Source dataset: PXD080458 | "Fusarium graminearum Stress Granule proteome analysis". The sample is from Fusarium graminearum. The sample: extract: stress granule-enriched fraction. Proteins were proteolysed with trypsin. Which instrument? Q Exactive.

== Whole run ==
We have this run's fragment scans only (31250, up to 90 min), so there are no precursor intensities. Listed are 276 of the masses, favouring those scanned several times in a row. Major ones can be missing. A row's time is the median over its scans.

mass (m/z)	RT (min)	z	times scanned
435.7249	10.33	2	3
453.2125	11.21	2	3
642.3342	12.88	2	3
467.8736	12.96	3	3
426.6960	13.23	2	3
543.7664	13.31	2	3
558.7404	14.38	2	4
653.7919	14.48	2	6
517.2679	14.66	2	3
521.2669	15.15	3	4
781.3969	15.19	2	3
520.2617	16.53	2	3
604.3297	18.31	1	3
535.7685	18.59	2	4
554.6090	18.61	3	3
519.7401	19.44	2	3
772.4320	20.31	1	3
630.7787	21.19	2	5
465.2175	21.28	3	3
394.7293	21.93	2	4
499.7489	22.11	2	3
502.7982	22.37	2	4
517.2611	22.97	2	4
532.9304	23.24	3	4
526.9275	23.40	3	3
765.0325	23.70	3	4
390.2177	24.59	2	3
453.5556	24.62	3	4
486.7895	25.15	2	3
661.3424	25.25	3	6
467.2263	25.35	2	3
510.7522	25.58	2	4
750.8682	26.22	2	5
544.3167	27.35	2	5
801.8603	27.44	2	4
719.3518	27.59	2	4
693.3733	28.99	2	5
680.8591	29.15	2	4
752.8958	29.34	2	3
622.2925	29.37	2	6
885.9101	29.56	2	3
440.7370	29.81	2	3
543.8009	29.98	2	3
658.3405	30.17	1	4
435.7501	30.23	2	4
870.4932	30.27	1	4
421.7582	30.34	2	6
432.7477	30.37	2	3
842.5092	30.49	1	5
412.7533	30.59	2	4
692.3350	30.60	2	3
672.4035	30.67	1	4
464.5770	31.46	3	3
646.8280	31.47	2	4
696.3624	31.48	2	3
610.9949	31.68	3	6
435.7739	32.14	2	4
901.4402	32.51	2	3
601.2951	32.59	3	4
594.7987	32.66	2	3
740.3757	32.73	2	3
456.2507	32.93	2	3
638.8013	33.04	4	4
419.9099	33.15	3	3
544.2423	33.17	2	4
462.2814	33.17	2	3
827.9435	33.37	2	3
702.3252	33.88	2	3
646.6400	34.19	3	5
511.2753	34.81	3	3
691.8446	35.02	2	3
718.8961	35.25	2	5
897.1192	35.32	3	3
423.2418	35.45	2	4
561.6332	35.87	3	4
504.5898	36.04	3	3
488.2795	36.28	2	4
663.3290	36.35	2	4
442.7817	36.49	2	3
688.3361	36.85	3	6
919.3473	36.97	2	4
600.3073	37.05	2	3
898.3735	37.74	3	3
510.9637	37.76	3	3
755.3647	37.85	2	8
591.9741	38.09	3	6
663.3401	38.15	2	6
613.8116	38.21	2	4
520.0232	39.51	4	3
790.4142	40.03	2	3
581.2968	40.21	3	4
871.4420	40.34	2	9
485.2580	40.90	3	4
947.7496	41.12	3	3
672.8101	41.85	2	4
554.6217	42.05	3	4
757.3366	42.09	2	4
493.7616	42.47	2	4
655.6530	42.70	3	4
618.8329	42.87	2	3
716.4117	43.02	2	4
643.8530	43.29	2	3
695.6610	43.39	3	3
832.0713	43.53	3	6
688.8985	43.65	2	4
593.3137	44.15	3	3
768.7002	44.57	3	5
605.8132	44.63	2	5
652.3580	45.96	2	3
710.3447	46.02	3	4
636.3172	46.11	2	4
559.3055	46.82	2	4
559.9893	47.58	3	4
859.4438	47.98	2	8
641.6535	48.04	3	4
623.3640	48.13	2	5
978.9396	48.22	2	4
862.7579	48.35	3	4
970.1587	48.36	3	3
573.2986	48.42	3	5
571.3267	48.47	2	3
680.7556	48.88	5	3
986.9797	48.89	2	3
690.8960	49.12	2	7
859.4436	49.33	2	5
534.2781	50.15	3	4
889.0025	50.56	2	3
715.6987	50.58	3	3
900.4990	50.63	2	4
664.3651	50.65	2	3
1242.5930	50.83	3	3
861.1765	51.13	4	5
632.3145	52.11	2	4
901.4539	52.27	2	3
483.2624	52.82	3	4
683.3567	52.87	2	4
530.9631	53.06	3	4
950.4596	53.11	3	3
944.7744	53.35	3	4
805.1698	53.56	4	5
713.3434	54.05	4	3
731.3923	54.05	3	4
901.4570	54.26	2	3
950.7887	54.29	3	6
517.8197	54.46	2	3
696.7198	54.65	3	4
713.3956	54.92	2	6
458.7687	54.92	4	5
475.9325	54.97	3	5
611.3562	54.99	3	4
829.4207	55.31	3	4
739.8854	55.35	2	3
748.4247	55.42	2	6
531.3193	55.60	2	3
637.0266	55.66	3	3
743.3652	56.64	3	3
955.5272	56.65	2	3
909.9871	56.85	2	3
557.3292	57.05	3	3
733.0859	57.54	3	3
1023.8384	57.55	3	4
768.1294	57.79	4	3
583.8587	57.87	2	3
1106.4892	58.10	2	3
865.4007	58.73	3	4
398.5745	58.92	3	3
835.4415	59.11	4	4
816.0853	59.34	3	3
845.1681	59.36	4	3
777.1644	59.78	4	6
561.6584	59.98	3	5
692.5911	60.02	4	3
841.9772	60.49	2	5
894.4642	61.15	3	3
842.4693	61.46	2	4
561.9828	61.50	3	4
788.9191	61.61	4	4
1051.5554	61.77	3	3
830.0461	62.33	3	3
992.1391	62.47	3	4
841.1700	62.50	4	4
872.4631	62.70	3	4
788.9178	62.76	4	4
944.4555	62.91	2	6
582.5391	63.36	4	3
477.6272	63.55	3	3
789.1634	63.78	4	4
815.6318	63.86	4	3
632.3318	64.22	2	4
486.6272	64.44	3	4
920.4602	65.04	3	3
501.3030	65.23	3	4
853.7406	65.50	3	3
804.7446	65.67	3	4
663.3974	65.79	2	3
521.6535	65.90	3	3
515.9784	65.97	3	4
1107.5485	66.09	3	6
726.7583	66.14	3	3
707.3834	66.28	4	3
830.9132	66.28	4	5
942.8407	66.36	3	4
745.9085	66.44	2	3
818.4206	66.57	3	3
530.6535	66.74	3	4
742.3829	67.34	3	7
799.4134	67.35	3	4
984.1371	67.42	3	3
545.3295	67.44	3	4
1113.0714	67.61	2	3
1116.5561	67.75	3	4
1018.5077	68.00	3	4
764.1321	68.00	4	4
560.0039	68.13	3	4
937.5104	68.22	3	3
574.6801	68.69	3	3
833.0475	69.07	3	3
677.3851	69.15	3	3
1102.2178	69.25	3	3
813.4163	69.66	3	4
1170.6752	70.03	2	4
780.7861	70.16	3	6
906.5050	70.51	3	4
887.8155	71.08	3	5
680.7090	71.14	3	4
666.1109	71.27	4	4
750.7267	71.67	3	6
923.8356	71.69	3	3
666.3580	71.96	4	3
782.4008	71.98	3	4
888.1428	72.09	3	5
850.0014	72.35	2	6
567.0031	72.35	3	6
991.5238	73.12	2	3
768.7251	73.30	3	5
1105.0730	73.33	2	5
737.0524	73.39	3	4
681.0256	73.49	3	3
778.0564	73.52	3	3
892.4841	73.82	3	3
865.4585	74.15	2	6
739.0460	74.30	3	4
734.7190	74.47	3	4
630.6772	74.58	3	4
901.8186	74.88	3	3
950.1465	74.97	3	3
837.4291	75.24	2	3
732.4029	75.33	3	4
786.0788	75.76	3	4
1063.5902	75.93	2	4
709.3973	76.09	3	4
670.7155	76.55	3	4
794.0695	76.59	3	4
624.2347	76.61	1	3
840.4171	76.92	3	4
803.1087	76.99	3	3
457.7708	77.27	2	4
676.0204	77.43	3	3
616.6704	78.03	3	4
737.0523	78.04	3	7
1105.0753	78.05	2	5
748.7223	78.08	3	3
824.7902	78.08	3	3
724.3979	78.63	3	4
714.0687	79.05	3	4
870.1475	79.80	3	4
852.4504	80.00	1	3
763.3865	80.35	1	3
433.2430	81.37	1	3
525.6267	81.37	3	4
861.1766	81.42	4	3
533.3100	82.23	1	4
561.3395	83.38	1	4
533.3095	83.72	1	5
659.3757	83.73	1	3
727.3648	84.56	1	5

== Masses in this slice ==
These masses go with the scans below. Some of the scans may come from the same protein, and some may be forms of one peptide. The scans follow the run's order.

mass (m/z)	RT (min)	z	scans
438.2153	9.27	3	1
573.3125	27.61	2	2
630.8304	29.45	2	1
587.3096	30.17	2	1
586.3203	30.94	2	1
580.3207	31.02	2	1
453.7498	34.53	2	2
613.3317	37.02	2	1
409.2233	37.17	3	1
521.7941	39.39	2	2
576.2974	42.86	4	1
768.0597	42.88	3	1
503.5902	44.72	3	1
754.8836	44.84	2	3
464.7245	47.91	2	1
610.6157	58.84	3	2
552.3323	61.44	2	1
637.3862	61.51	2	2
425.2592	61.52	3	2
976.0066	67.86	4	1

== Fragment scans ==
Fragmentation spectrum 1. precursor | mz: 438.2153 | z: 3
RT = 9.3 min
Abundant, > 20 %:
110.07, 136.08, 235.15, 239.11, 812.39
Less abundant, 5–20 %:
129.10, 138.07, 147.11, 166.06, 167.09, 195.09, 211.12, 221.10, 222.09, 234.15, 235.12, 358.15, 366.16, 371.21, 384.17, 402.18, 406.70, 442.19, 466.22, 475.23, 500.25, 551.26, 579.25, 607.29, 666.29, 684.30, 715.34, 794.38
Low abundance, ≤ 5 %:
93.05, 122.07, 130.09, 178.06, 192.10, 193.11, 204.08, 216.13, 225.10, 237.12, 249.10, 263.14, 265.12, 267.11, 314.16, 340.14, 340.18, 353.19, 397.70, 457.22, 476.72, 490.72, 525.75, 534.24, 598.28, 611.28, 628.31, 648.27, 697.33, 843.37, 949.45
Peak identities: 812.39 -> y7, 110.07 -> immonium H, 136.08 -> immonium Y, 239.11 -> internal-TH, 235.15 -> a2, 402.18 -> internal-YTH, 475.23 -> y8(2+), 794.38 -> y7-18, 371.21 -> y3, 384.17 -> internal-YTH-18, 579.25 -> internal-PSQEH, 234.15 -> y2, 715.34 -> y6, 466.22 -> y8-18(2+), 607.29 -> y10(2+), 129.10 -> y1-18, 406.70 -> y7(2+), 666.29 -> internal-PSQEHS, 211.12 -> internal-TH-28, 235.12 -> internal-HP, 147.11 -> y1, 442.19 -> internal-PSQE, 221.10 -> internal-TH-18, 500.25 -> y4, 353.19 -> y3-18, 237.12 -> internal-YT-28, 598.28 -> y10-18(2+), 267.11 -> internal-EH, 130.09 -> y1-17, 628.31 -> y5, 525.75 -> y9(2+), 225.10 -> internal-HS, 697.33 -> y6-18, 216.13 -> y2-18, 611.28 -> y5-17, 949.45 -> y8, 263.14 -> b2, 249.10 -> internal-EH-18, 265.12 -> internal-YT, 397.70 -> y7-18(2+)
Possible sequences:
- VYTHPSQEHSK [99%]
Source protein: CENP-V/GFA domain-containing protein (FUG_LOCUS122089, A0A2H3HPZ6, Gibberella zeae)

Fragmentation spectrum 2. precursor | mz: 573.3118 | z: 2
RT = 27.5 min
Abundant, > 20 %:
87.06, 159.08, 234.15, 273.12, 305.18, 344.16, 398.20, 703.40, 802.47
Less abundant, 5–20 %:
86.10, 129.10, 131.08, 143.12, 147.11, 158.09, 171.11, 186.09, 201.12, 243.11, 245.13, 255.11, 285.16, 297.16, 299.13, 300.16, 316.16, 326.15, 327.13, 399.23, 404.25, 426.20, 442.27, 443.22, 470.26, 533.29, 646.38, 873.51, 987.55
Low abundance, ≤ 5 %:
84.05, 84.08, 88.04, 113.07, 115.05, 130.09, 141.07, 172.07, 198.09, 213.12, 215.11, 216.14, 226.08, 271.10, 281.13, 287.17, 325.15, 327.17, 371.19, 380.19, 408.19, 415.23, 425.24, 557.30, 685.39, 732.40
Peak identities: 703.40 -> y7, 273.12 -> b3, 344.16 -> b4, 802.47 -> y8, 87.06 -> immonium N, 305.18 -> y3, 159.08 -> b2, 234.15 -> y2, 300.16 -> internal-GLE, 404.25 -> y4, 873.51 -> y9, 399.23 -> internal-VGLE, 158.09 -> internal-NA-28, 533.29 -> y5, 186.09 -> internal-NA, 316.16 -> a4, 171.11 -> internal-AV, 147.11 -> y1, 143.12 -> internal-AV-28, 131.08 -> a2, 285.16 -> internal-NAV, 327.13 -> b4-17, 243.11 -> internal-GNA, 426.20 -> b5-17, 245.13 -> a3, 646.38 -> y6, 326.15 -> b4-18, 129.10 -> y1-18, 987.55 -> y10, 255.11 -> b3-18, 443.22 -> b5, 86.10 -> immonium L/I, 84.08 -> immonium K-17, 130.09 -> y1-17, 172.07 -> internal-GN, 415.23 -> a5, 84.05 -> immonium E-18, 141.07 -> b2-18, 216.14 -> y2-18, 287.17 -> y3-18, 685.39 -> y7-18
Possible sequences:
- TGNAVGLEVASK [99%]
Source protein: Mitochondrial outer membrane protein porin (VDAC, A0A3G9D3C1, Gibberella zeae)

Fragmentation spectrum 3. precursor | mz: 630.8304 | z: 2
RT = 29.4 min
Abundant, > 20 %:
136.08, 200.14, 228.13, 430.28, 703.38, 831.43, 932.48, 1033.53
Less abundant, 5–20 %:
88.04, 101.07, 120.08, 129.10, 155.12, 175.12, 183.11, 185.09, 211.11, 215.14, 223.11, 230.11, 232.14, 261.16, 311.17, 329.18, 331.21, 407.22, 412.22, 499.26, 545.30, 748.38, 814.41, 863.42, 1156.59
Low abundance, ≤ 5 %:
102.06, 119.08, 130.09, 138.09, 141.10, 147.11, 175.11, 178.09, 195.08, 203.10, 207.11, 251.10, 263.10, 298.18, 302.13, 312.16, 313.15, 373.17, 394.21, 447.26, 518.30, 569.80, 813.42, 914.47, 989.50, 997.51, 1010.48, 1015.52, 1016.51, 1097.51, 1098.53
Peak identities: 200.14 -> a2, 1033.53 -> y10, 932.48 -> y9, 703.38 -> y7, 228.13 -> b2, 831.43 -> y8, 430.28 -> y4, 232.14 -> y2, 814.41 -> y8-17, 331.21 -> y3, 329.18 -> b3, 311.17 -> b3-18, 545.30 -> y5, 185.09 -> internal-TT-18, 211.11 -> b2-17, 230.11 -> internal-TQ, 407.22 -> y8-18(2+), 175.12 -> y1, 412.22 -> b4-18, 101.07 -> immonium Q, 215.14 -> internal-LT, 88.04 -> immonium D, 1016.51 -> y10-17, 813.42 -> y8-18, 302.13 -> internal-SDV, 312.16 -> b3-17, 373.17 -> internal-ASDV, 1015.52 -> y10-18, 203.10 -> internal-TT, 914.47 -> y9-18, 175.11 -> internal-TT-28
Possible sequences:
- NLTTQASDVVGR [99%]
Source protein: CENP-V/GFA domain-containing protein (FUG_LOCUS122089, A0A2H3HPZ6, Gibberella zeae)
Looks chimeric with: YSFDTEASVNK, charge 2, m/z 630.79; its peaks: 147.11 -> y1, 251.10 -> b2, 261.16 -> y2, 447.26 -> y4, 518.30 -> y5, 748.38 -> y7, 1010.48 -> y9, 1097.51 -> y10

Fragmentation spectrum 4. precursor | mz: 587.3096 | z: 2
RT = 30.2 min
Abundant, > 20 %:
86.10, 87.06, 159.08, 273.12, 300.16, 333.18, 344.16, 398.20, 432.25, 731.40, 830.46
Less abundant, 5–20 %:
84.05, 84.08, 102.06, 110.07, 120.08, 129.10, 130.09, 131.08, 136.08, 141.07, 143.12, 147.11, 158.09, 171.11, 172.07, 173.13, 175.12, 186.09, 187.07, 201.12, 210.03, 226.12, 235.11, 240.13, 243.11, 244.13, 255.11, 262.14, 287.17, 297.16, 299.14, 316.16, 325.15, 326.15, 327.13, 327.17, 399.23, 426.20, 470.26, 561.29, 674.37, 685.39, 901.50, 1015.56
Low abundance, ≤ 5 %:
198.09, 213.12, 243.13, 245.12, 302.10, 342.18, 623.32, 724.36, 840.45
Compared with scan 2, the neutral mass is about 28.00 Da heavier. The peaks in common include that scan's b2, b3, b4 and y1. Shifted by that mass: that scan's y2 to 262.14, y3 to 333.18, y4 to 432.25, y5 to 561.29, y6 to 674.37.
Peak identities: 731.40 -> y7, 273.12 -> b3, 344.16 -> b4, 87.06 -> immonium N, 830.46 -> y8, 159.08 -> b2, 333.18 -> y3, 86.10 -> immonium L/I, 432.25 -> y4, 300.16 -> internal-GLE, 171.11 -> internal-AV, 901.50 -> y9, 399.23 -> internal-VGLE, 186.09 -> internal-NA, 561.29 -> y5, 129.10 -> y1-18, 131.08 -> a2, 158.09 -> internal-NA-28, 147.11 -> y1, 316.16 -> a4, 262.14 -> y2, 143.12 -> internal-AV-28, 243.11 -> internal-GNA, 102.06 -> immonium E, 172.07 -> internal-GN, 674.37 -> y6, 84.08 -> immonium K-17, 84.05 -> immonium E-18, 426.20 -> b5-17, 141.07 -> b2-18, 244.13 -> y2-18, 130.09 -> y1-17, 326.15 -> b4-18, 255.11 -> b3-18, 187.07 -> internal-AS(fo), 327.13 -> b4-17, 724.36 -> b8-18, 243.13 -> internal-LE, 342.18 -> internal-GNAV, 245.12 -> a3
Possible sequences:
- TGNAVGLEVAS(fo)K [90%]
Source protein: Mitochondrial outer membrane protein porin (VDAC, A0A3G9D3C1, Gibberella zeae)

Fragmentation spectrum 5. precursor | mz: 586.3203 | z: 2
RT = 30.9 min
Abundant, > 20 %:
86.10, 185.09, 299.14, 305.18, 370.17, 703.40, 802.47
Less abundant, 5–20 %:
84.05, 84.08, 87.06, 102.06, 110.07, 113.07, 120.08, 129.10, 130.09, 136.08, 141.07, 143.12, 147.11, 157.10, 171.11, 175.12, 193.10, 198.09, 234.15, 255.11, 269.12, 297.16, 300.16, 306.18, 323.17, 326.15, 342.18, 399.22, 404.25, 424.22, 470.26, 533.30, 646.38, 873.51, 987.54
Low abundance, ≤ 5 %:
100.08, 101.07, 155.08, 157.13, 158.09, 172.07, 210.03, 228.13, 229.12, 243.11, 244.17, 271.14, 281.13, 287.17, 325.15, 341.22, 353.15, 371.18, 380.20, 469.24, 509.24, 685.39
Relative to scan 2, this peptide measures about 26.02 Da heavier. Recurring here: that scan's y3, y4, y5, y6, y7, y8, y9 and y10. Moved by the same mass: that scan's b2 to 185.09, b3 to 299.14, b4 to 370.17, b5 to 469.24.
Peak identities: 299.14 -> b3, 703.40 -> y7, 370.17 -> b4, 185.09 -> b2, 802.47 -> y8, 86.10 -> immonium L/I, 305.18 -> y3, 404.25 -> y4, 234.15 -> y2, 157.10 -> a2, 129.10 -> y1-18, 399.22 -> internal-VGLE, 533.30 -> y5, 84.08 -> immonium K-17, 873.51 -> y9, 84.05 -> immonium E-18, 147.11 -> y1, 171.11 -> internal-AV, 342.18 -> a4, 987.54 -> y10, 143.12 -> internal-AV-28, 646.38 -> y6, 130.09 -> y1-17, 87.06 -> immonium N, 102.06 -> immonium E, 353.15 -> b4-17, 172.07 -> internal-GN, 271.14 -> a3, 469.24 -> b5, 100.08 -> a1, 685.39 -> y7-18, 228.13 -> internal-AVG, 281.13 -> b3-18, 287.17 -> y3-18, 229.12 -> internal-EV, 243.11 -> internal-GNA, 341.22 -> internal-AVGL, 509.24 -> b6-17
Possible sequences:
- (+26)-TGNAVGLEVASK [75%]
Source protein: Mitochondrial outer membrane protein porin (VDAC, A0A3G9D3C1, Gibberella zeae), if the peptide is right

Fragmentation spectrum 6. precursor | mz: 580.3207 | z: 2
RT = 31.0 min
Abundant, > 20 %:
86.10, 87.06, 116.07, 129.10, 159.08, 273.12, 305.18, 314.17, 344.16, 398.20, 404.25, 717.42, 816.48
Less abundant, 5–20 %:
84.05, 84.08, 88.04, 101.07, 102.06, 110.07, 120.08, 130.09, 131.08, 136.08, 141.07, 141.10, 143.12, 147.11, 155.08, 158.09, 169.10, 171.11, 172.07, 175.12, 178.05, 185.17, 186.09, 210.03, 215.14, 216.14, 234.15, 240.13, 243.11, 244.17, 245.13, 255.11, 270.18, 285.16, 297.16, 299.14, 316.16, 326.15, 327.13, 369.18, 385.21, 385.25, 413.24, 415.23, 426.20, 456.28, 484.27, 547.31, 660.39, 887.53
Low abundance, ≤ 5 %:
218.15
Against scan 2, this peptide measures about 14.02 Da heavier. Shared peaks include that scan's b2, b3, b4, y1, y2, y3 and y4. Moved by the same mass: scan 2's y5 to 547.31, y7 to 717.42, y8 to 816.48, y9 to 887.53.
Peak identities: 717.42 -> y7, 273.12 -> b3, 344.16 -> b4, 87.06 -> immonium N, 86.10 -> immonium L/I, 816.48 -> y8, 305.18 -> y3, 314.17 -> internal-GLE(me), 159.08 -> b2, 129.10 -> y1-18, 404.25 -> y4, 84.08 -> immonium K-17, 547.31 -> y5, 147.11 -> y1, 234.15 -> y2, 413.24 -> internal-VGLE(me), 887.53 -> y9, 316.16 -> a4, 186.09 -> internal-NA, 158.09 -> internal-NA-28, 143.12 -> internal-AV-28, 130.09 -> y1-17, 131.08 -> a2, 327.13 -> b4-17, 172.07 -> internal-GN, 171.11 -> internal-AV, 243.11 -> internal-GNA, 326.15 -> b4-18, 285.16 -> internal-NAV, 426.20 -> b5-17, 255.11 -> b3-18, 216.14 -> y2-18, 245.13 -> a3, 141.07 -> b2-18, 270.18 -> internal-VGL
Possible sequences:
- TGNAVGLE(me)VASK [90%]
Source protein: Mitochondrial outer membrane protein porin (VDAC, A0A3G9D3C1, Gibberella zeae)

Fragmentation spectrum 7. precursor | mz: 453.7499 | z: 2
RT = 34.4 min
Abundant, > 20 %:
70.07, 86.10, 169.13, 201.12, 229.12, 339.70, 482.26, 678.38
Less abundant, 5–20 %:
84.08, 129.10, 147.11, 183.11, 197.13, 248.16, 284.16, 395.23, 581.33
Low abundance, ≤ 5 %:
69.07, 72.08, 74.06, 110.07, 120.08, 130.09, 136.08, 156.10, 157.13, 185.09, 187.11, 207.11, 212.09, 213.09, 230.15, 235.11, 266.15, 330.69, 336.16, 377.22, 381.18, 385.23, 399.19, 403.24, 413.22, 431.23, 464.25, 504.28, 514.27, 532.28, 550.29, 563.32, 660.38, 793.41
Peak identities: 86.10 -> immonium L/I, 339.70 -> y6(2+), 70.07 -> immonium P, 482.26 -> y4, 678.38 -> y6, 201.12 -> a2, 169.13 -> internal-PV-28, 229.12 -> b2, 581.33 -> y5, 197.13 -> internal-PV, 248.16 -> y2, 147.11 -> y1, 129.10 -> y1-18, 284.16 -> internal-PVS, 395.23 -> y3, 84.08 -> immonium K-17, 793.41 -> y7, 72.08 -> immonium V, 130.09 -> y1-17, 230.15 -> y2-18, 431.23 -> internal-PVSF, 464.25 -> y4-18, 266.15 -> internal-PVS-18, 532.28 -> internal-PVSFT, 235.11 -> internal-SF, 660.38 -> y6-18, 336.16 -> internal-SFT, 120.08 -> immonium F, 207.11 -> internal-SF-28, 185.09 -> internal-DP-28, 330.69 -> y6-18(2+), 74.06 -> immonium T, 187.11 -> internal-VS, 563.32 -> y5-18, 399.19 -> internal-DPVS, 213.09 -> internal-DP, 377.22 -> y3-18
Possible sequences:
- IDPVSFTK [99%]
Source protein: Mitochondrial outer membrane protein porin (VDAC, A0A3G9D3C1, Gibberella zeae)

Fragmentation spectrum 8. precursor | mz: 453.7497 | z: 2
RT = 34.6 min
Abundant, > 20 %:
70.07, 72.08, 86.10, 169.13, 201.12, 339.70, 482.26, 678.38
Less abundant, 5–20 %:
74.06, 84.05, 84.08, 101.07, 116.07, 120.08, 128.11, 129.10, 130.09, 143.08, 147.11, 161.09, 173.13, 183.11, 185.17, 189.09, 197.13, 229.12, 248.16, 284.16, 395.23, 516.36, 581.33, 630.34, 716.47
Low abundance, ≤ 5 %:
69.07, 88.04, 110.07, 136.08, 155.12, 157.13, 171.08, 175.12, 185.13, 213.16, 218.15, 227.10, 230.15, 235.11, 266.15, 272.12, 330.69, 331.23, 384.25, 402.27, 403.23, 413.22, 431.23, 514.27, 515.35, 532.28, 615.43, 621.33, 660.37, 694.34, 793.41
The same precursor as scan 7 and at about the same time. The peaks in common include that scan's y1, y2, y3, y4, y5, y6, y6(2+) and y7.
Peak identities: 86.10 -> immonium L/I, 70.07 -> immonium P, 339.70 -> y6(2+), 482.26 -> y4, 201.12 -> a2, 678.38 -> y6, 72.08 -> immonium V, 169.13 -> internal-PV-28, 74.06 -> immonium T, 229.12 -> b2, 129.10 -> y1-18, 581.33 -> y5, 147.11 -> y1, 248.16 -> y2, 395.23 -> y3, 197.13 -> internal-PV, 130.09 -> y1-17, 84.08 -> immonium K-17, 284.16 -> internal-PVS, 120.08 -> immonium F, 235.11 -> internal-SF, 266.15 -> internal-PVS-18, 793.41 -> y7, 660.37 -> y6-18, 532.28 -> internal-PVSFT, 431.23 -> internal-PVSF, 230.15 -> y2-18, 330.69 -> y6-18(2+), 88.04 -> immonium D
Possible sequences:
- IDPVSFTK [99%]
Source protein: Mitochondrial outer membrane protein porin (VDAC, A0A3G9D3C1, Gibberella zeae)

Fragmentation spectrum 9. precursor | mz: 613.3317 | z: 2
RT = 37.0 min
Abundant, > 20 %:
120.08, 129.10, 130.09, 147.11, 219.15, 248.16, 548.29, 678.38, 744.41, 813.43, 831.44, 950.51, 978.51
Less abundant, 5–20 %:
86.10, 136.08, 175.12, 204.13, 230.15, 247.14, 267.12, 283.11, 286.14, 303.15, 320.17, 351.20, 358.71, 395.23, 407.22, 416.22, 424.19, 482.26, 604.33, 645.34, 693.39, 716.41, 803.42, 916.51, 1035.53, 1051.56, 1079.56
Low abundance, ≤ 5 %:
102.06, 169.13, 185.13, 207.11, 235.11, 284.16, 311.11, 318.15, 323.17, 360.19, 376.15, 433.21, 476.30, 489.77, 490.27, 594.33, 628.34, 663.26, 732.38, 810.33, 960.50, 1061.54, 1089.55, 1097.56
Relative to scan 7, the neutral mass is about 319.16 Da heavier. The peaks in common include scan 7's y1, y2, y3, y4 and y6. Shifted by that mass: scan 7's b2 to 548.29 (b4 here).
Peak identities: 120.08 -> immonium F, 548.29 -> b4, 147.11 -> y1, 248.16 -> y2, 978.51 -> b8, 129.10 -> y1-18, 831.44 -> b7, 950.51 -> a8, 130.09 -> y1-17, 678.38 -> y6, 813.43 -> b7-18, 744.41 -> b6, 604.33 -> parent-18(2+), 482.26 -> y4, 1079.56 -> b9, 86.10 -> immonium L/I, 230.15 -> y2-18, 136.08 -> immonium Y, 303.15 -> b2-17, 1051.56 -> a9, 395.23 -> y3, 716.41 -> a6, 645.34 -> b5, 416.22 -> b7(2+), 407.22 -> b7-18(2+), 320.17 -> b2, 1061.54 -> b9-18, 235.11 -> internal-SF, 207.11 -> internal-SF-28, 323.17 -> b5(2+), 284.16 -> internal-PVS, 960.50 -> b8-18
Possible sequences:
- YRIDPVSFTK [99%]
Source protein: Mitochondrial outer membrane protein porin (VDAC, A0A3G9D3C1, Gibberella zeae)

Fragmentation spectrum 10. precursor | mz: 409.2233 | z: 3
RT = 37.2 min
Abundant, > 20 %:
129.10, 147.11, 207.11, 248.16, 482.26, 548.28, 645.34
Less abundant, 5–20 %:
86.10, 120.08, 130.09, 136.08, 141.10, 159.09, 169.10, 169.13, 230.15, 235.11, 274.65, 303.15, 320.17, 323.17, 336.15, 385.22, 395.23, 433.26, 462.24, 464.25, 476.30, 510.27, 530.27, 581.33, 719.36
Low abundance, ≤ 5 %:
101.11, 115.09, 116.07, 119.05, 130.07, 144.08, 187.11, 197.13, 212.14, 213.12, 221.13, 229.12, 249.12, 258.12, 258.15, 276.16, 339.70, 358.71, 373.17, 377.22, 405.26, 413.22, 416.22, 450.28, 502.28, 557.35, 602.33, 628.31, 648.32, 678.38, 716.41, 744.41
Same neutral mass as scan 9, in a different charge state and at about the same time. Shared peaks include that scan's b5(2+), b6, b7(2+), y1, y2, y3, y4 and y6.
Peak identities: 548.28 -> b4, 482.26 -> y4, 645.34 -> b5, 248.16 -> y2, 129.10 -> y1-18, 147.11 -> y1, 207.11 -> internal-SF-28, 303.15 -> b2-17, 320.17 -> b2, 136.08 -> immonium Y, 274.65 -> b4(2+), 130.09 -> y1-17, 235.11 -> internal-SF, 230.15 -> y2-18, 120.08 -> immonium F, 86.10 -> immonium L/I, 323.17 -> b5(2+), 530.27 -> b4-18, 169.13 -> internal-PV-28, 385.22 -> internal-RID, 395.23 -> y3, 433.26 -> b3, 464.25 -> y4-18, 581.33 -> y5, 169.10 -> internal-VS-18, 336.15 -> internal-SFT, 678.38 -> y6, 339.70 -> y6(2+), 405.26 -> a3, 116.07 -> y2-17(2+), 187.11 -> internal-VS, 197.13 -> internal-PV, 229.12 -> internal-ID, 101.11 -> immonium K, 716.41 -> a6, 221.13 -> internal-FT-28, 249.12 -> internal-FT, 416.22 -> b7(2+), 628.31 -> b5-17, 377.22 -> y3-18, 744.41 -> b6
Possible sequences:
- YRIDPVSFTK [99%]
Source protein: Mitochondrial outer membrane protein porin (VDAC, A0A3G9D3C1, Gibberella zeae)

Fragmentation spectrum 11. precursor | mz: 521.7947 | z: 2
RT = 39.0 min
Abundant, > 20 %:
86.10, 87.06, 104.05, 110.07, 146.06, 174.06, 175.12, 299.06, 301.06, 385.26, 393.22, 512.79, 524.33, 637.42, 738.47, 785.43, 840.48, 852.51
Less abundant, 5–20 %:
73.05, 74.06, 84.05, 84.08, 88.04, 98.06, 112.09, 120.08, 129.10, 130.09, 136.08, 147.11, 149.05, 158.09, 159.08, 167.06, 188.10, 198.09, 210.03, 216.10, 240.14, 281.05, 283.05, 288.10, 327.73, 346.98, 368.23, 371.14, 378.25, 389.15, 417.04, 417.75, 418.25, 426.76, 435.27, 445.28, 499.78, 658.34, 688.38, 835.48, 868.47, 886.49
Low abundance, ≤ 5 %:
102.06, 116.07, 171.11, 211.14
Peak identities: 86.10 -> immonium L/I, 175.12 -> y1, 146.06 -> a1, 385.26 -> y3, 174.06 -> b1, 87.06 -> immonium N, 524.33 -> y4-17, 840.48 -> a7, 104.05 -> immonium M, 738.47 -> y6-17, 637.42 -> y5-17, 852.51 -> y7-17, 512.79 -> parent-18(2+), 868.47 -> b7, 658.34 -> b5, 288.10 -> b2, 368.23 -> y3-17, 112.09 -> immonium R-17, 426.76 -> y7-17(2+), 389.15 -> b3, 371.14 -> b3-18, 435.27 -> y7(2+), 188.10 -> internal-NT-28, 158.09 -> y1-17, 378.25 -> y6(2+), 327.73 -> y5(2+), 216.10 -> internal-NT, 198.09 -> internal-NT-18, 74.06 -> immonium T, 211.14 -> internal-PL
Possible sequences:
- (ac)-MNTLRPLR [99%]
Source protein: CENP-V/GFA domain-containing protein (FUG_LOCUS122089, A0A2H3HPZ6, Gibberella zeae)

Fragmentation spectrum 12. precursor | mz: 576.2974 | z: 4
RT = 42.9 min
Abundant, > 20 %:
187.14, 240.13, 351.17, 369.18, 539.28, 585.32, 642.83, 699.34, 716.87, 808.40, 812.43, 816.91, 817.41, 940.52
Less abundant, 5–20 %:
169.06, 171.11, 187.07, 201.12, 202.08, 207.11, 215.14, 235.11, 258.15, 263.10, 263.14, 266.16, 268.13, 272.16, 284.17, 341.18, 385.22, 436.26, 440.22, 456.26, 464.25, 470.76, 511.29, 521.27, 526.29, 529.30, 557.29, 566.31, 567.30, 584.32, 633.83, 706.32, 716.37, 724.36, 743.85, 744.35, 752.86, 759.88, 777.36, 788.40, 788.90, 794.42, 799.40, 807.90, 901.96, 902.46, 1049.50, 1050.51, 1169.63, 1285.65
Peak identities: 817.41 -> y15(2+) isotope, 816.91 -> y15(2+), 369.18 -> b4-18, 642.83 -> y11(2+), 812.43 -> y7, 539.28 -> b6-18, 808.40 -> y15-17(2+), 716.87 -> y12(2+) isotope, 585.32 -> y10(2+), 187.14 -> internal-TL-28, 699.34 -> y6, 940.52 -> y8, 284.17 -> y2, 902.46 -> y17(2+) isotope, 807.90 -> y15-18(2+), 788.90 -> y14(2+) isotope, 788.40 -> y14(2+), 584.32 -> y5, 171.11 -> internal-LG, 716.37 -> y12(2+), 557.29 -> b6, 207.11 -> internal-SF-28, 759.88 -> y13(2+), 633.83 -> y11-18(2+), 901.96 -> y17(2+), 187.07 -> b2, 266.16 -> y2-18, 385.22 -> y3, 215.14 -> internal-TL, 529.30 -> a6, 456.26 -> y4, 272.16 -> internal-TLG, 268.13 -> b3-18, 567.30 -> y5-17, 794.42 -> y7-18, 235.11 -> internal-SF, 263.10 -> internal-FD, 169.06 -> b2-18, 526.29 -> y9-17(2+), 201.12 -> internal-VT, 202.08 -> internal-GGS, 1169.63 -> y10, 566.31 -> y5-18, 470.76 -> y8(2+), 258.15 -> a3
Possible sequences:
- EGVTLGLGGSFDTQKLDQATHK [99%]
Source protein: Mitochondrial outer membrane protein porin (VDAC, A0A3G9D3C1, Gibberella zeae)

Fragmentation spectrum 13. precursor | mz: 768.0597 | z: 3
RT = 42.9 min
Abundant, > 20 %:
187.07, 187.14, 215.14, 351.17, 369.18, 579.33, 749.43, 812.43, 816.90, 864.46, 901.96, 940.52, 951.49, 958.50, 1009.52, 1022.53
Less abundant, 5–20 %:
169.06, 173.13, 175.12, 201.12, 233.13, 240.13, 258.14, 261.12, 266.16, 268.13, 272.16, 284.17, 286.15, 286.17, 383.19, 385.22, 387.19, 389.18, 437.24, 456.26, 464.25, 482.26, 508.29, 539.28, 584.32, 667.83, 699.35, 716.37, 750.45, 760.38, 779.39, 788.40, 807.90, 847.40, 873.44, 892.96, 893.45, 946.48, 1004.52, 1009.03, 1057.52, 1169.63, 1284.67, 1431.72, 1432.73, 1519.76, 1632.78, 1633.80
Same neutral mass as scan 12, at another charge and at about the same time. The peaks in common include that scan's y6, y7, y8, y10, y12(2+), y14(2+), y15(2+) and y17(2+).
Peak identities: 187.14 -> internal-TL-28, 901.96 -> y17(2+), 816.90 -> y15(2+), 215.14 -> internal-TL, 369.18 -> b4-18, 1009.52 -> y19(2+) isotope, 187.07 -> b2, 958.50 -> y18(2+), 812.43 -> y7, 940.52 -> y8, 284.17 -> y2, 1009.03 -> y19(2+), 873.44 -> y16(2+), 788.40 -> y14(2+), 893.45 -> y17-17(2+), 699.35 -> y6, 1169.63 -> y10, 584.32 -> y5, 892.96 -> y17-18(2+), 272.16 -> internal-TLG, 807.90 -> y15-18(2+), 539.28 -> b6-18, 387.19 -> b4, 1284.67 -> y11, 173.13 -> internal-VT-28, 286.15 -> b3, 169.06 -> b2-18, 201.12 -> internal-VT, 258.14 -> a3, 266.16 -> y2-18, 385.22 -> y3, 482.26 -> b5-18, 456.26 -> y4, 716.37 -> y12(2+), 1633.80 -> y15 isotope, 268.13 -> b3-18, 779.39 -> y14-18(2+), 1432.73 -> y12 isotope, 1431.72 -> y12, 1632.78 -> y15
Possible sequences:
- EGVTLGLGGSFDTQKLDQATHK [99%]
Source protein: Mitochondrial outer membrane protein porin (VDAC, A0A3G9D3C1, Gibberella zeae)

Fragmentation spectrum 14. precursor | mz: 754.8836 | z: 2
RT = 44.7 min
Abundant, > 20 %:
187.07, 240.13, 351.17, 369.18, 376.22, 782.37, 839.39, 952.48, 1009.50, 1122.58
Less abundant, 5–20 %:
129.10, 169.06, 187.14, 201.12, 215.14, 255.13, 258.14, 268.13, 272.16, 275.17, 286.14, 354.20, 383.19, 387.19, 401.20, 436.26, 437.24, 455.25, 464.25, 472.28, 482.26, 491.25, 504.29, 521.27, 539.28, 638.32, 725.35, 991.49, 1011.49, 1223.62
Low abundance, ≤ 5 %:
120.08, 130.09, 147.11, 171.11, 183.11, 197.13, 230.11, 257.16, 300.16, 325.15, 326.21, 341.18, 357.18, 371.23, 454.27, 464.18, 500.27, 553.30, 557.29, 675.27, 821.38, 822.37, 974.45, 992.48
Against scan 13, the neutral mass is about 793.40 Da lighter. Recurring here: that scan's b2, b3 and b4. Moved by the same mass: that scan's y8 to 147.11 (y1 here), y10 to 376.22 (y3 here), y11 to 491.25 (y4 here), y12 to 638.32 (y5 here), y15 to 839.39 (y8 here).
Peak identities: 1009.50 -> y10, 839.39 -> y8, 369.18 -> b4-18, 187.07 -> b2, 1122.58 -> y11, 952.48 -> y9, 376.22 -> y3, 782.37 -> y7, 187.14 -> internal-TL-28, 258.14 -> a3, 1223.62 -> y12, 286.14 -> b3, 491.25 -> y4, 215.14 -> internal-TL, 387.19 -> b4, 539.28 -> b6-18, 482.26 -> b5-18, 272.16 -> internal-TLG, 268.13 -> b3-18, 725.35 -> y6, 169.06 -> b2-18, 129.10 -> y1-18, 201.12 -> internal-VT, 638.32 -> y5, 991.49 -> y10-18, 275.17 -> y2, 472.28 -> a5, 992.48 -> y10-17, 821.38 -> y8-18, 197.13 -> internal-TL-18, 183.11 -> internal-VT-18, 147.11 -> y1, 557.29 -> b6, 230.11 -> internal-TQ, 822.37 -> y8-17, 120.08 -> immonium F, 257.16 -> y2-18, 371.23 -> internal-GVTL, 130.09 -> y1-17, 500.27 -> b5, 171.11 -> internal-LG
Possible sequences:
- EGVTLGLGGSFDTQK [99%]
Source protein: Mitochondrial outer membrane protein porin (VDAC, A0A3G9D3C1, Gibberella zeae)

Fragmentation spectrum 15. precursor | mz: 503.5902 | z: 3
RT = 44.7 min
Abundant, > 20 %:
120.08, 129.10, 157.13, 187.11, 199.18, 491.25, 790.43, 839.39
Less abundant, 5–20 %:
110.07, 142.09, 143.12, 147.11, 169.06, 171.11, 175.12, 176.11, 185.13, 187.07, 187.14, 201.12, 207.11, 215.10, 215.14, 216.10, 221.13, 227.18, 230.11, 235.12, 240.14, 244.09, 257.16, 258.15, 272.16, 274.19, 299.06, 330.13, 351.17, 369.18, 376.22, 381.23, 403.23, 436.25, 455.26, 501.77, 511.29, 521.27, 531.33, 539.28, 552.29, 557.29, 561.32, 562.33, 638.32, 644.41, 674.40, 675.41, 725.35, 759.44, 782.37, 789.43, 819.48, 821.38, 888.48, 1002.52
The same neutral mass as scan 14, at another charge and at about the same time. Shared peaks include that scan's b6, y1, y3, y4, y5, y6, y7 and y8.
Peak identities: 120.08 -> immonium F, 839.39 -> y8, 129.10 -> y1-18, 491.25 -> y4, 638.32 -> y5, 369.18 -> b4-18, 376.22 -> y3, 539.28 -> b6-18, 782.37 -> y7, 258.15 -> a3, 557.29 -> b6, 821.38 -> y8-18, 147.11 -> y1, 725.35 -> y6, 187.07 -> b2, 272.16 -> internal-TLG, 169.06 -> b2-18, 257.16 -> y2-18
Possible sequences:
- EGVTLGLGGSFDTQK [99%]
Source protein: Mitochondrial outer membrane protein porin (VDAC, A0A3G9D3C1, Gibberella zeae)
Looks chimeric with: DVDLC(cam)IIR, charge 2, m/z 502.27; its peaks: 175.12 -> y1, 215.10 -> b2, 330.13 -> b3, 561.32 -> y4, 674.40 -> y5, 789.43 -> y6

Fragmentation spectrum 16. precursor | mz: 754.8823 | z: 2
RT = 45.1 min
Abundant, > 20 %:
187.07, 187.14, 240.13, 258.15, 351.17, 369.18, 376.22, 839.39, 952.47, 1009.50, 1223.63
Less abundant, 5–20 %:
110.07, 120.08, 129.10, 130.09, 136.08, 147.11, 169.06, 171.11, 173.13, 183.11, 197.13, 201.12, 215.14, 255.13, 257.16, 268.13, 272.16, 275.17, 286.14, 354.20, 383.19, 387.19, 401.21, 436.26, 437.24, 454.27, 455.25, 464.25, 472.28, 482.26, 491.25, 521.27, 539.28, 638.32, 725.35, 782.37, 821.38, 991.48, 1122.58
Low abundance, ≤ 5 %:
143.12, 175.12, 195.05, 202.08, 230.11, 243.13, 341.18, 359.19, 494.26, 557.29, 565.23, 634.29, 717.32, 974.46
The same neutral mass as scan 15, in a different charge state and at about the same time. Shared peaks include scan 15's b6, y1, y3, y4, y5, y6, y7 and y8.
Peak identities: 1009.50 -> y10, 839.39 -> y8, 369.18 -> b4-18, 187.07 -> b2, 952.47 -> y9, 187.14 -> internal-TL-28, 258.15 -> a3, 376.22 -> y3, 1223.63 -> y12, 1122.58 -> y11, 782.37 -> y7, 215.14 -> internal-TL, 491.25 -> y4, 129.10 -> y1-18, 286.14 -> b3, 201.12 -> internal-VT, 169.06 -> b2-18, 638.32 -> y5, 272.16 -> internal-TLG, 120.08 -> immonium F, 482.26 -> b5-18, 539.28 -> b6-18, 387.19 -> b4, 147.11 -> y1, 725.35 -> y6, 268.13 -> b3-18, 991.48 -> y10-18, 173.13 -> internal-VT-28, 130.09 -> y1-17, 183.11 -> internal-VT-18, 275.17 -> y2, 257.16 -> y2-18, 197.13 -> internal-TL-18, 821.38 -> y8-18, 171.11 -> internal-LG, 143.12 -> internal-LG-28, 557.29 -> b6, 230.11 -> internal-TQ, 202.08 -> internal-GGS, 359.19 -> y3-17
Possible sequences:
- EGVTLGLGGSFDTQK [99%]
Source protein: Mitochondrial outer membrane protein porin (VDAC, A0A3G9D3C1, Gibberella zeae)

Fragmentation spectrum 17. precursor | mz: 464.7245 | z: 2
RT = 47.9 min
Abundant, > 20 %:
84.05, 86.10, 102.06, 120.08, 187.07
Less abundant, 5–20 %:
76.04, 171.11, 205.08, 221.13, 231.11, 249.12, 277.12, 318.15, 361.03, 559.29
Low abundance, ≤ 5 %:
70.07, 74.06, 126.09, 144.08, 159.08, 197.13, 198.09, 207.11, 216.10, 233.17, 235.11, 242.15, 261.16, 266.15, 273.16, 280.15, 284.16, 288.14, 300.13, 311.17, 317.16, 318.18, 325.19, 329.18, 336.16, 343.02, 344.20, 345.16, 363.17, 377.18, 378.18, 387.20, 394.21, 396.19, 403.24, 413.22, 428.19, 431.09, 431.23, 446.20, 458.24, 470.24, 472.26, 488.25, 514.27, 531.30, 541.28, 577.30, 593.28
Peak identities: 120.08 -> immonium F, 187.07 -> y2-18, 102.06 -> immonium E, 84.05 -> immonium E-18, 86.10 -> immonium L/I, 249.12 -> internal-FT, 76.04 -> y1, 277.12 -> internal-FE, 221.13 -> internal-FT-28, 171.11 -> b2, 318.15 -> internal-SFT-18, 559.29 -> b6-18, 205.08 -> y2, 231.11 -> internal-FT-18, 74.06 -> immonium T, 242.15 -> b3, 311.17 -> b4-18, 207.11 -> internal-SF-28, 378.18 -> internal-FTF-18, 235.11 -> internal-SF, 216.10 -> internal-GAS, 329.18 -> b4, 336.16 -> internal-SFT, 159.08 -> internal-AS, 396.19 -> internal-FTF, 458.24 -> b5-18, 363.17 -> internal-GASF, 577.30 -> b6, 198.09 -> internal-GAS-18
Possible sequences:
- LGASFTFEG [99%]
Source protein: Mitochondrial outer membrane protein porin (VDAC, A0A3G9D3C1, Gibberella zeae)

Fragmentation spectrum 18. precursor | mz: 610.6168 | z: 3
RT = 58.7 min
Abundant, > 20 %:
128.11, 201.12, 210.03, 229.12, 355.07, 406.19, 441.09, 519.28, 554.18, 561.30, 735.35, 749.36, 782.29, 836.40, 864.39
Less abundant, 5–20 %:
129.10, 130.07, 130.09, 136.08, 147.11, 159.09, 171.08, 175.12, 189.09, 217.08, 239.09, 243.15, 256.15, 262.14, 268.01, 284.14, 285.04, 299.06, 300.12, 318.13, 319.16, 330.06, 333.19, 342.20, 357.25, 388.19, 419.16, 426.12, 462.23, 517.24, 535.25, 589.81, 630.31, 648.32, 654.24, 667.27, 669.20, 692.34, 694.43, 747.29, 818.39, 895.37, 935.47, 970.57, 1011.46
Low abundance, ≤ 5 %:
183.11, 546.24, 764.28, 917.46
Peak identities: 864.39 -> y8, 749.36 -> y7, 561.30 -> y5, 462.23 -> y4, 159.09 -> immonium W, 136.08 -> immonium Y, 818.39 -> b7, 1011.46 -> y9, 333.19 -> y3, 517.24 -> b5-18, 535.25 -> b5, 175.12 -> y1, 692.34 -> y6, 419.16 -> b4-17
Possible sequences:
- QSYGVPWFDGMVEGTR with an M+1 precursor [99%]
Source protein: CENP-V/GFA domain-containing protein (FUG_LOCUS122089, A0A2H3HPZ6, Gibberella zeae)

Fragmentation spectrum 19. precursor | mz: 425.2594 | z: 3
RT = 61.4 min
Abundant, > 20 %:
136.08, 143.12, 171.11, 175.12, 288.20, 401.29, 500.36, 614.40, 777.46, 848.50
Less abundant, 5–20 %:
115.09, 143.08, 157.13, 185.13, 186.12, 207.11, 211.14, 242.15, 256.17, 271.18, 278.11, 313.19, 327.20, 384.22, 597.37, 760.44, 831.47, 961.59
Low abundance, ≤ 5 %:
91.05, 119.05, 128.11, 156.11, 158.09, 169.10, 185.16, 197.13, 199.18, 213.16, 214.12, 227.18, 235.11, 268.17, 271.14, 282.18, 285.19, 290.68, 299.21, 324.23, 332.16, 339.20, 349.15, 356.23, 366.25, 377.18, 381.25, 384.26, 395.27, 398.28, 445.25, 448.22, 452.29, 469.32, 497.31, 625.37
Peak identities: 143.12 -> a2, 136.08 -> immonium Y, 401.29 -> y3, 175.12 -> y1, 614.40 -> y5, 288.20 -> y2, 848.50 -> y7, 777.46 -> y6, 171.11 -> b2, 500.36 -> y4, 256.17 -> internal-IAA, 157.13 -> internal-IA-28, 242.15 -> b3, 185.13 -> internal-IA, 313.19 -> b4, 115.09 -> internal-AA-28, 143.08 -> internal-AA, 271.18 -> y2-17, 327.20 -> internal-NVL, 278.11 -> internal-YN, 597.37 -> y5-17, 760.44 -> y6-17, 207.11 -> internal-AY-28, 831.47 -> y7-17, 186.12 -> internal-NV-28, 961.59 -> y8, 214.12 -> internal-NV, 199.18 -> internal-LL-28, 158.09 -> y1-17, 377.18 -> internal-YNV, 349.15 -> internal-AYN, 469.32 -> a6, 497.31 -> b6, 384.26 -> y3-17, 227.18 -> internal-LL, 235.11 -> internal-AY, 285.19 -> a4, 213.16 -> internal-VL, 185.16 -> internal-VL-28
Possible sequences:
- GIAALAYNVLLR [99%]
Source protein: Mitochondrial outer membrane protein porin (VDAC, A0A3G9D3C1, Gibberella zeae)

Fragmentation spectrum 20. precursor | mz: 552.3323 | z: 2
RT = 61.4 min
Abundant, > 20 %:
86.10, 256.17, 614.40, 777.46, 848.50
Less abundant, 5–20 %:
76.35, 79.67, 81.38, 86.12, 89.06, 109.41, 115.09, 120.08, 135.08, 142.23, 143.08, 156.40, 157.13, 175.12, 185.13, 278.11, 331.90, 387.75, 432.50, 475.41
Relative to scan 19, the neutral mass is about 170.11 Da lighter. Shared peaks include scan 19's y1, y5, y6 and y7. Shifted by that mass: scan 19's b4 to 143.08 (b2 here).
Peak identities: 86.10 -> immonium L/I, 848.50 -> y7, 777.46 -> y6, 256.17 -> b3, 614.40 -> y5, 185.13 -> internal-AL, 143.08 -> b2, 115.09 -> a2, 175.12 -> y1, 157.13 -> internal-AL-28, 278.11 -> internal-YN
Possible sequences:
- AALAYNVLLR [99%]
Source protein: Mitochondrial outer membrane protein porin (VDAC, A0A3G9D3C1, Gibberella zeae)

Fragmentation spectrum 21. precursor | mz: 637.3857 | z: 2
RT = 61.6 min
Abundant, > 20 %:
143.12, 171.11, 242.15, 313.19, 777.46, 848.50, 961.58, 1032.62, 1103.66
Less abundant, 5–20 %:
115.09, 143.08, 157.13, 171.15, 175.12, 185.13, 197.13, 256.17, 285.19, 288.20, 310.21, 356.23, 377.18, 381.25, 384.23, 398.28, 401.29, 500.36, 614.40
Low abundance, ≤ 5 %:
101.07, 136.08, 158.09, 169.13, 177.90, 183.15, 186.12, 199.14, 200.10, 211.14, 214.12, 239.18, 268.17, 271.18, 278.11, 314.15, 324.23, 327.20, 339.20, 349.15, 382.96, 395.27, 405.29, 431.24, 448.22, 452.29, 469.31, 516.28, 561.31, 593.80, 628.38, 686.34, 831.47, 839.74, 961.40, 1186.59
The same neutral mass as scan 19, at another charge and at about the same time. The peaks in common include that scan's y1, y2, y3, y4, y5, y6, y7 and y8.
Peak identities: 848.50 -> y7, 242.15 -> b3, 961.58 -> y8, 777.46 -> y6, 143.12 -> a2, 171.11 -> b2, 313.19 -> b4, 1032.62 -> y9, 1103.66 -> y10, 614.40 -> y5, 175.12 -> y1, 256.17 -> internal-IAA, 285.19 -> a4, 288.20 -> y2, 157.13 -> internal-IA-28, 401.29 -> y3, 500.36 -> y4, 185.13 -> internal-IA, 115.09 -> internal-AA-28, 143.08 -> internal-AA, 377.18 -> internal-YNV, 136.08 -> immonium Y, 349.15 -> internal-AYN, 271.18 -> y2-17, 327.20 -> internal-NVL, 448.22 -> internal-AYNV, 628.38 -> parent-18(2+), 831.47 -> y7-17, 158.09 -> y1-17, 186.12 -> internal-NV-28, 214.12 -> internal-NV
Possible sequences:
- GIAALAYNVLLR [99%]
Source protein: Mitochondrial outer membrane protein porin (VDAC, A0A3G9D3C1, Gibberella zeae)

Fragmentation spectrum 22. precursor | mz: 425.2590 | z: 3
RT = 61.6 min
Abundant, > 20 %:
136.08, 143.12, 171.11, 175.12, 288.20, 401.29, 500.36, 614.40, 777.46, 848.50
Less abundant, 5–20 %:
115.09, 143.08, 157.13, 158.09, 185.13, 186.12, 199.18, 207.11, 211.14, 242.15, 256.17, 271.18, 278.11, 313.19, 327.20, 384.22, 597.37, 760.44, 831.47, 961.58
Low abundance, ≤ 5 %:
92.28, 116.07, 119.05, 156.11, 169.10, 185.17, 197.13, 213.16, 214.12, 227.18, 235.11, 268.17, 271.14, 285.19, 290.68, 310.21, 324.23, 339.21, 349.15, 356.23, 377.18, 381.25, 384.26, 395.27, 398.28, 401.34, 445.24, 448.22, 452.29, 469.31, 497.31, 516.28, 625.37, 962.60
Same precursor as scan 19 and at about the same time. Shared peaks include scan 19's y1, y2, y3, y4, y5, y6, y7 and y8.
Peak identities: 143.12 -> a2, 136.08 -> immonium Y, 401.29 -> y3, 848.50 -> y7, 175.12 -> y1, 614.40 -> y5, 288.20 -> y2, 777.46 -> y6, 171.11 -> b2, 500.36 -> y4, 256.17 -> internal-IAA, 157.13 -> internal-IA-28, 242.15 -> b3, 185.13 -> internal-IA, 271.18 -> y2-17, 327.20 -> internal-NVL, 597.37 -> y5-17, 760.44 -> y6-17, 143.08 -> internal-AA, 115.09 -> internal-AA-28, 313.19 -> b4, 961.58 -> y8, 278.11 -> internal-YN, 199.18 -> internal-LL-28, 186.12 -> internal-NV-28, 158.09 -> y1-17, 831.47 -> y7-17, 207.11 -> internal-AY-28, 377.18 -> internal-YNV, 497.31 -> b6, 349.15 -> internal-AYN, 214.12 -> internal-NV, 227.18 -> internal-LL, 469.31 -> a6, 213.16 -> internal-VL, 448.22 -> internal-AYNV, 235.11 -> internal-AY, 285.19 -> a4, 384.26 -> y3-17, 185.17 -> internal-VL-28
Possible sequences:
- GIAALAYNVLLR [99%]
Source protein: Mitochondrial outer membrane protein porin (VDAC, A0A3G9D3C1, Gibberella zeae)

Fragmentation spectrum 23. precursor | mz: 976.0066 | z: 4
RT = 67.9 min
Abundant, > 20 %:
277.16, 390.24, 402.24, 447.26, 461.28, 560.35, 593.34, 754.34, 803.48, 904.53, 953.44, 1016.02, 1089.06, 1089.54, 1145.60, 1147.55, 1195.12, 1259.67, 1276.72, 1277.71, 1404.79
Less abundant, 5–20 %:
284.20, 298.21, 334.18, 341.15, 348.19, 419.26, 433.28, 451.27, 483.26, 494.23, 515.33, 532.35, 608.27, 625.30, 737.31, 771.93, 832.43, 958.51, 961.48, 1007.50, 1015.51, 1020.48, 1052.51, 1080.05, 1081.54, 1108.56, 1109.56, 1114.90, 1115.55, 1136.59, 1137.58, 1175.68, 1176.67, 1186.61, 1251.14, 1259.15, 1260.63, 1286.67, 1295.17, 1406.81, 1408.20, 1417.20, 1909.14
Peak identities: 803.48 -> y7, 461.28 -> b4, 277.16 -> b2, 560.35 -> b5, 1145.60 -> y21(2+), 904.53 -> y8, 1089.06 -> y20(2+), 390.24 -> b3, 1404.79 -> y13, 402.24 -> y7(2+), 593.34 -> y5, 1016.02 -> y19(2+) isotope, 1277.71 -> y12 isotope, 1276.72 -> y12, 1195.12 -> y22(2+), 1175.68 -> y11, 341.15 -> internal-PQD, 284.20 -> internal-IAV, 348.19 -> internal-AYI, 1186.61 -> y22-17(2+), 1136.59 -> y21-18(2+), 1015.51 -> y19(2+), 625.30 -> internal-PQDGIN, 532.35 -> a5, 433.28 -> a4, 958.51 -> y18(2+), 1080.05 -> y20-18(2+), 1259.15 -> y23(2+), 451.27 -> y3, 298.21 -> internal-IIA
Possible sequences:
- YIIAVPQDGINEAQVLFNTDSAHQTSLATPLAAYIR [90%]
Source protein: CENP-V/GFA domain-containing protein (FUG_LOCUS122089, A0A2H3HPZ6, Gibberella zeae)

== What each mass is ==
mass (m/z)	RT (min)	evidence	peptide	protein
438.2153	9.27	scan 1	VYTHPSQEHSK	CENP-V/GFA domain-containing protein (A0A2H3HPZ6)
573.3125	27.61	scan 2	TGNAVGLEVASK	VDAC
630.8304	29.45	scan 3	NLTTQASDVVGR	CENP-V/GFA domain-containing protein (A0A2H3HPZ6)
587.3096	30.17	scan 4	TGNAVGLEVAS(fo)K	VDAC
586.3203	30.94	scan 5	(+26)-TGNAVGLEVASK (uncertain)	VDAC, if the peptide is right
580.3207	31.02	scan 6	TGNAVGLE(me)VASK	VDAC
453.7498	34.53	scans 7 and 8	IDPVSFTK	VDAC
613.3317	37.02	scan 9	YRIDPVSFTK	VDAC
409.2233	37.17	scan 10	YRIDPVSFTK	VDAC
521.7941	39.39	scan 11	(ac)-MNTLRPLR	CENP-V/GFA domain-containing protein (A0A2H3HPZ6)
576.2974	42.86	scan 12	EGVTLGLGGSFDTQKLDQATHK	VDAC
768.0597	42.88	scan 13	EGVTLGLGGSFDTQKLDQATHK	VDAC
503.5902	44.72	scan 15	EGVTLGLGGSFDTQK	VDAC
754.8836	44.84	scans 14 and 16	EGVTLGLGGSFDTQK	VDAC
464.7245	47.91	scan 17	LGASFTFEG	VDAC
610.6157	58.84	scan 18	QSYGVPWFDGMVEGTR with an M+1 precursor	CENP-V/GFA domain-containing protein (A0A2H3HPZ6)
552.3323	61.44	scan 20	AALAYNVLLR	VDAC
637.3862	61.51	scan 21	GIAALAYNVLLR	VDAC
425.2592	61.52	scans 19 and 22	GIAALAYNVLLR	VDAC
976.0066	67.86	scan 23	YIIAVPQDGINEAQVLFNTDSAHQTSLATPLAAYIR	CENP-V/GFA domain-containing protein (A0A2H3HPZ6)

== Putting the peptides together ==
- Scans 1, 3, 11, 18 and 23: 5 peptides of CENP-V/GFA domain-containing protein (FUG_LOCUS122089, A0A2H3HPZ6, Gibberella zeae). These scans cover residues 1-8, 18-53, 78-88, 142-153 and 159-174 of its 241 residues.
- Scans 2, 4, 6, 7, 8, 9, 10, 12, 13, 14, 15, 16, 17, 19, 20, 21 and 22: 8 peptides of Mitochondrial outer membrane protein porin (VDAC, A0A3G9D3C1, Gibberella zeae). These scans cover residues 213-234 and 241-283 of its 283 residues. Scan 5 may belong here too.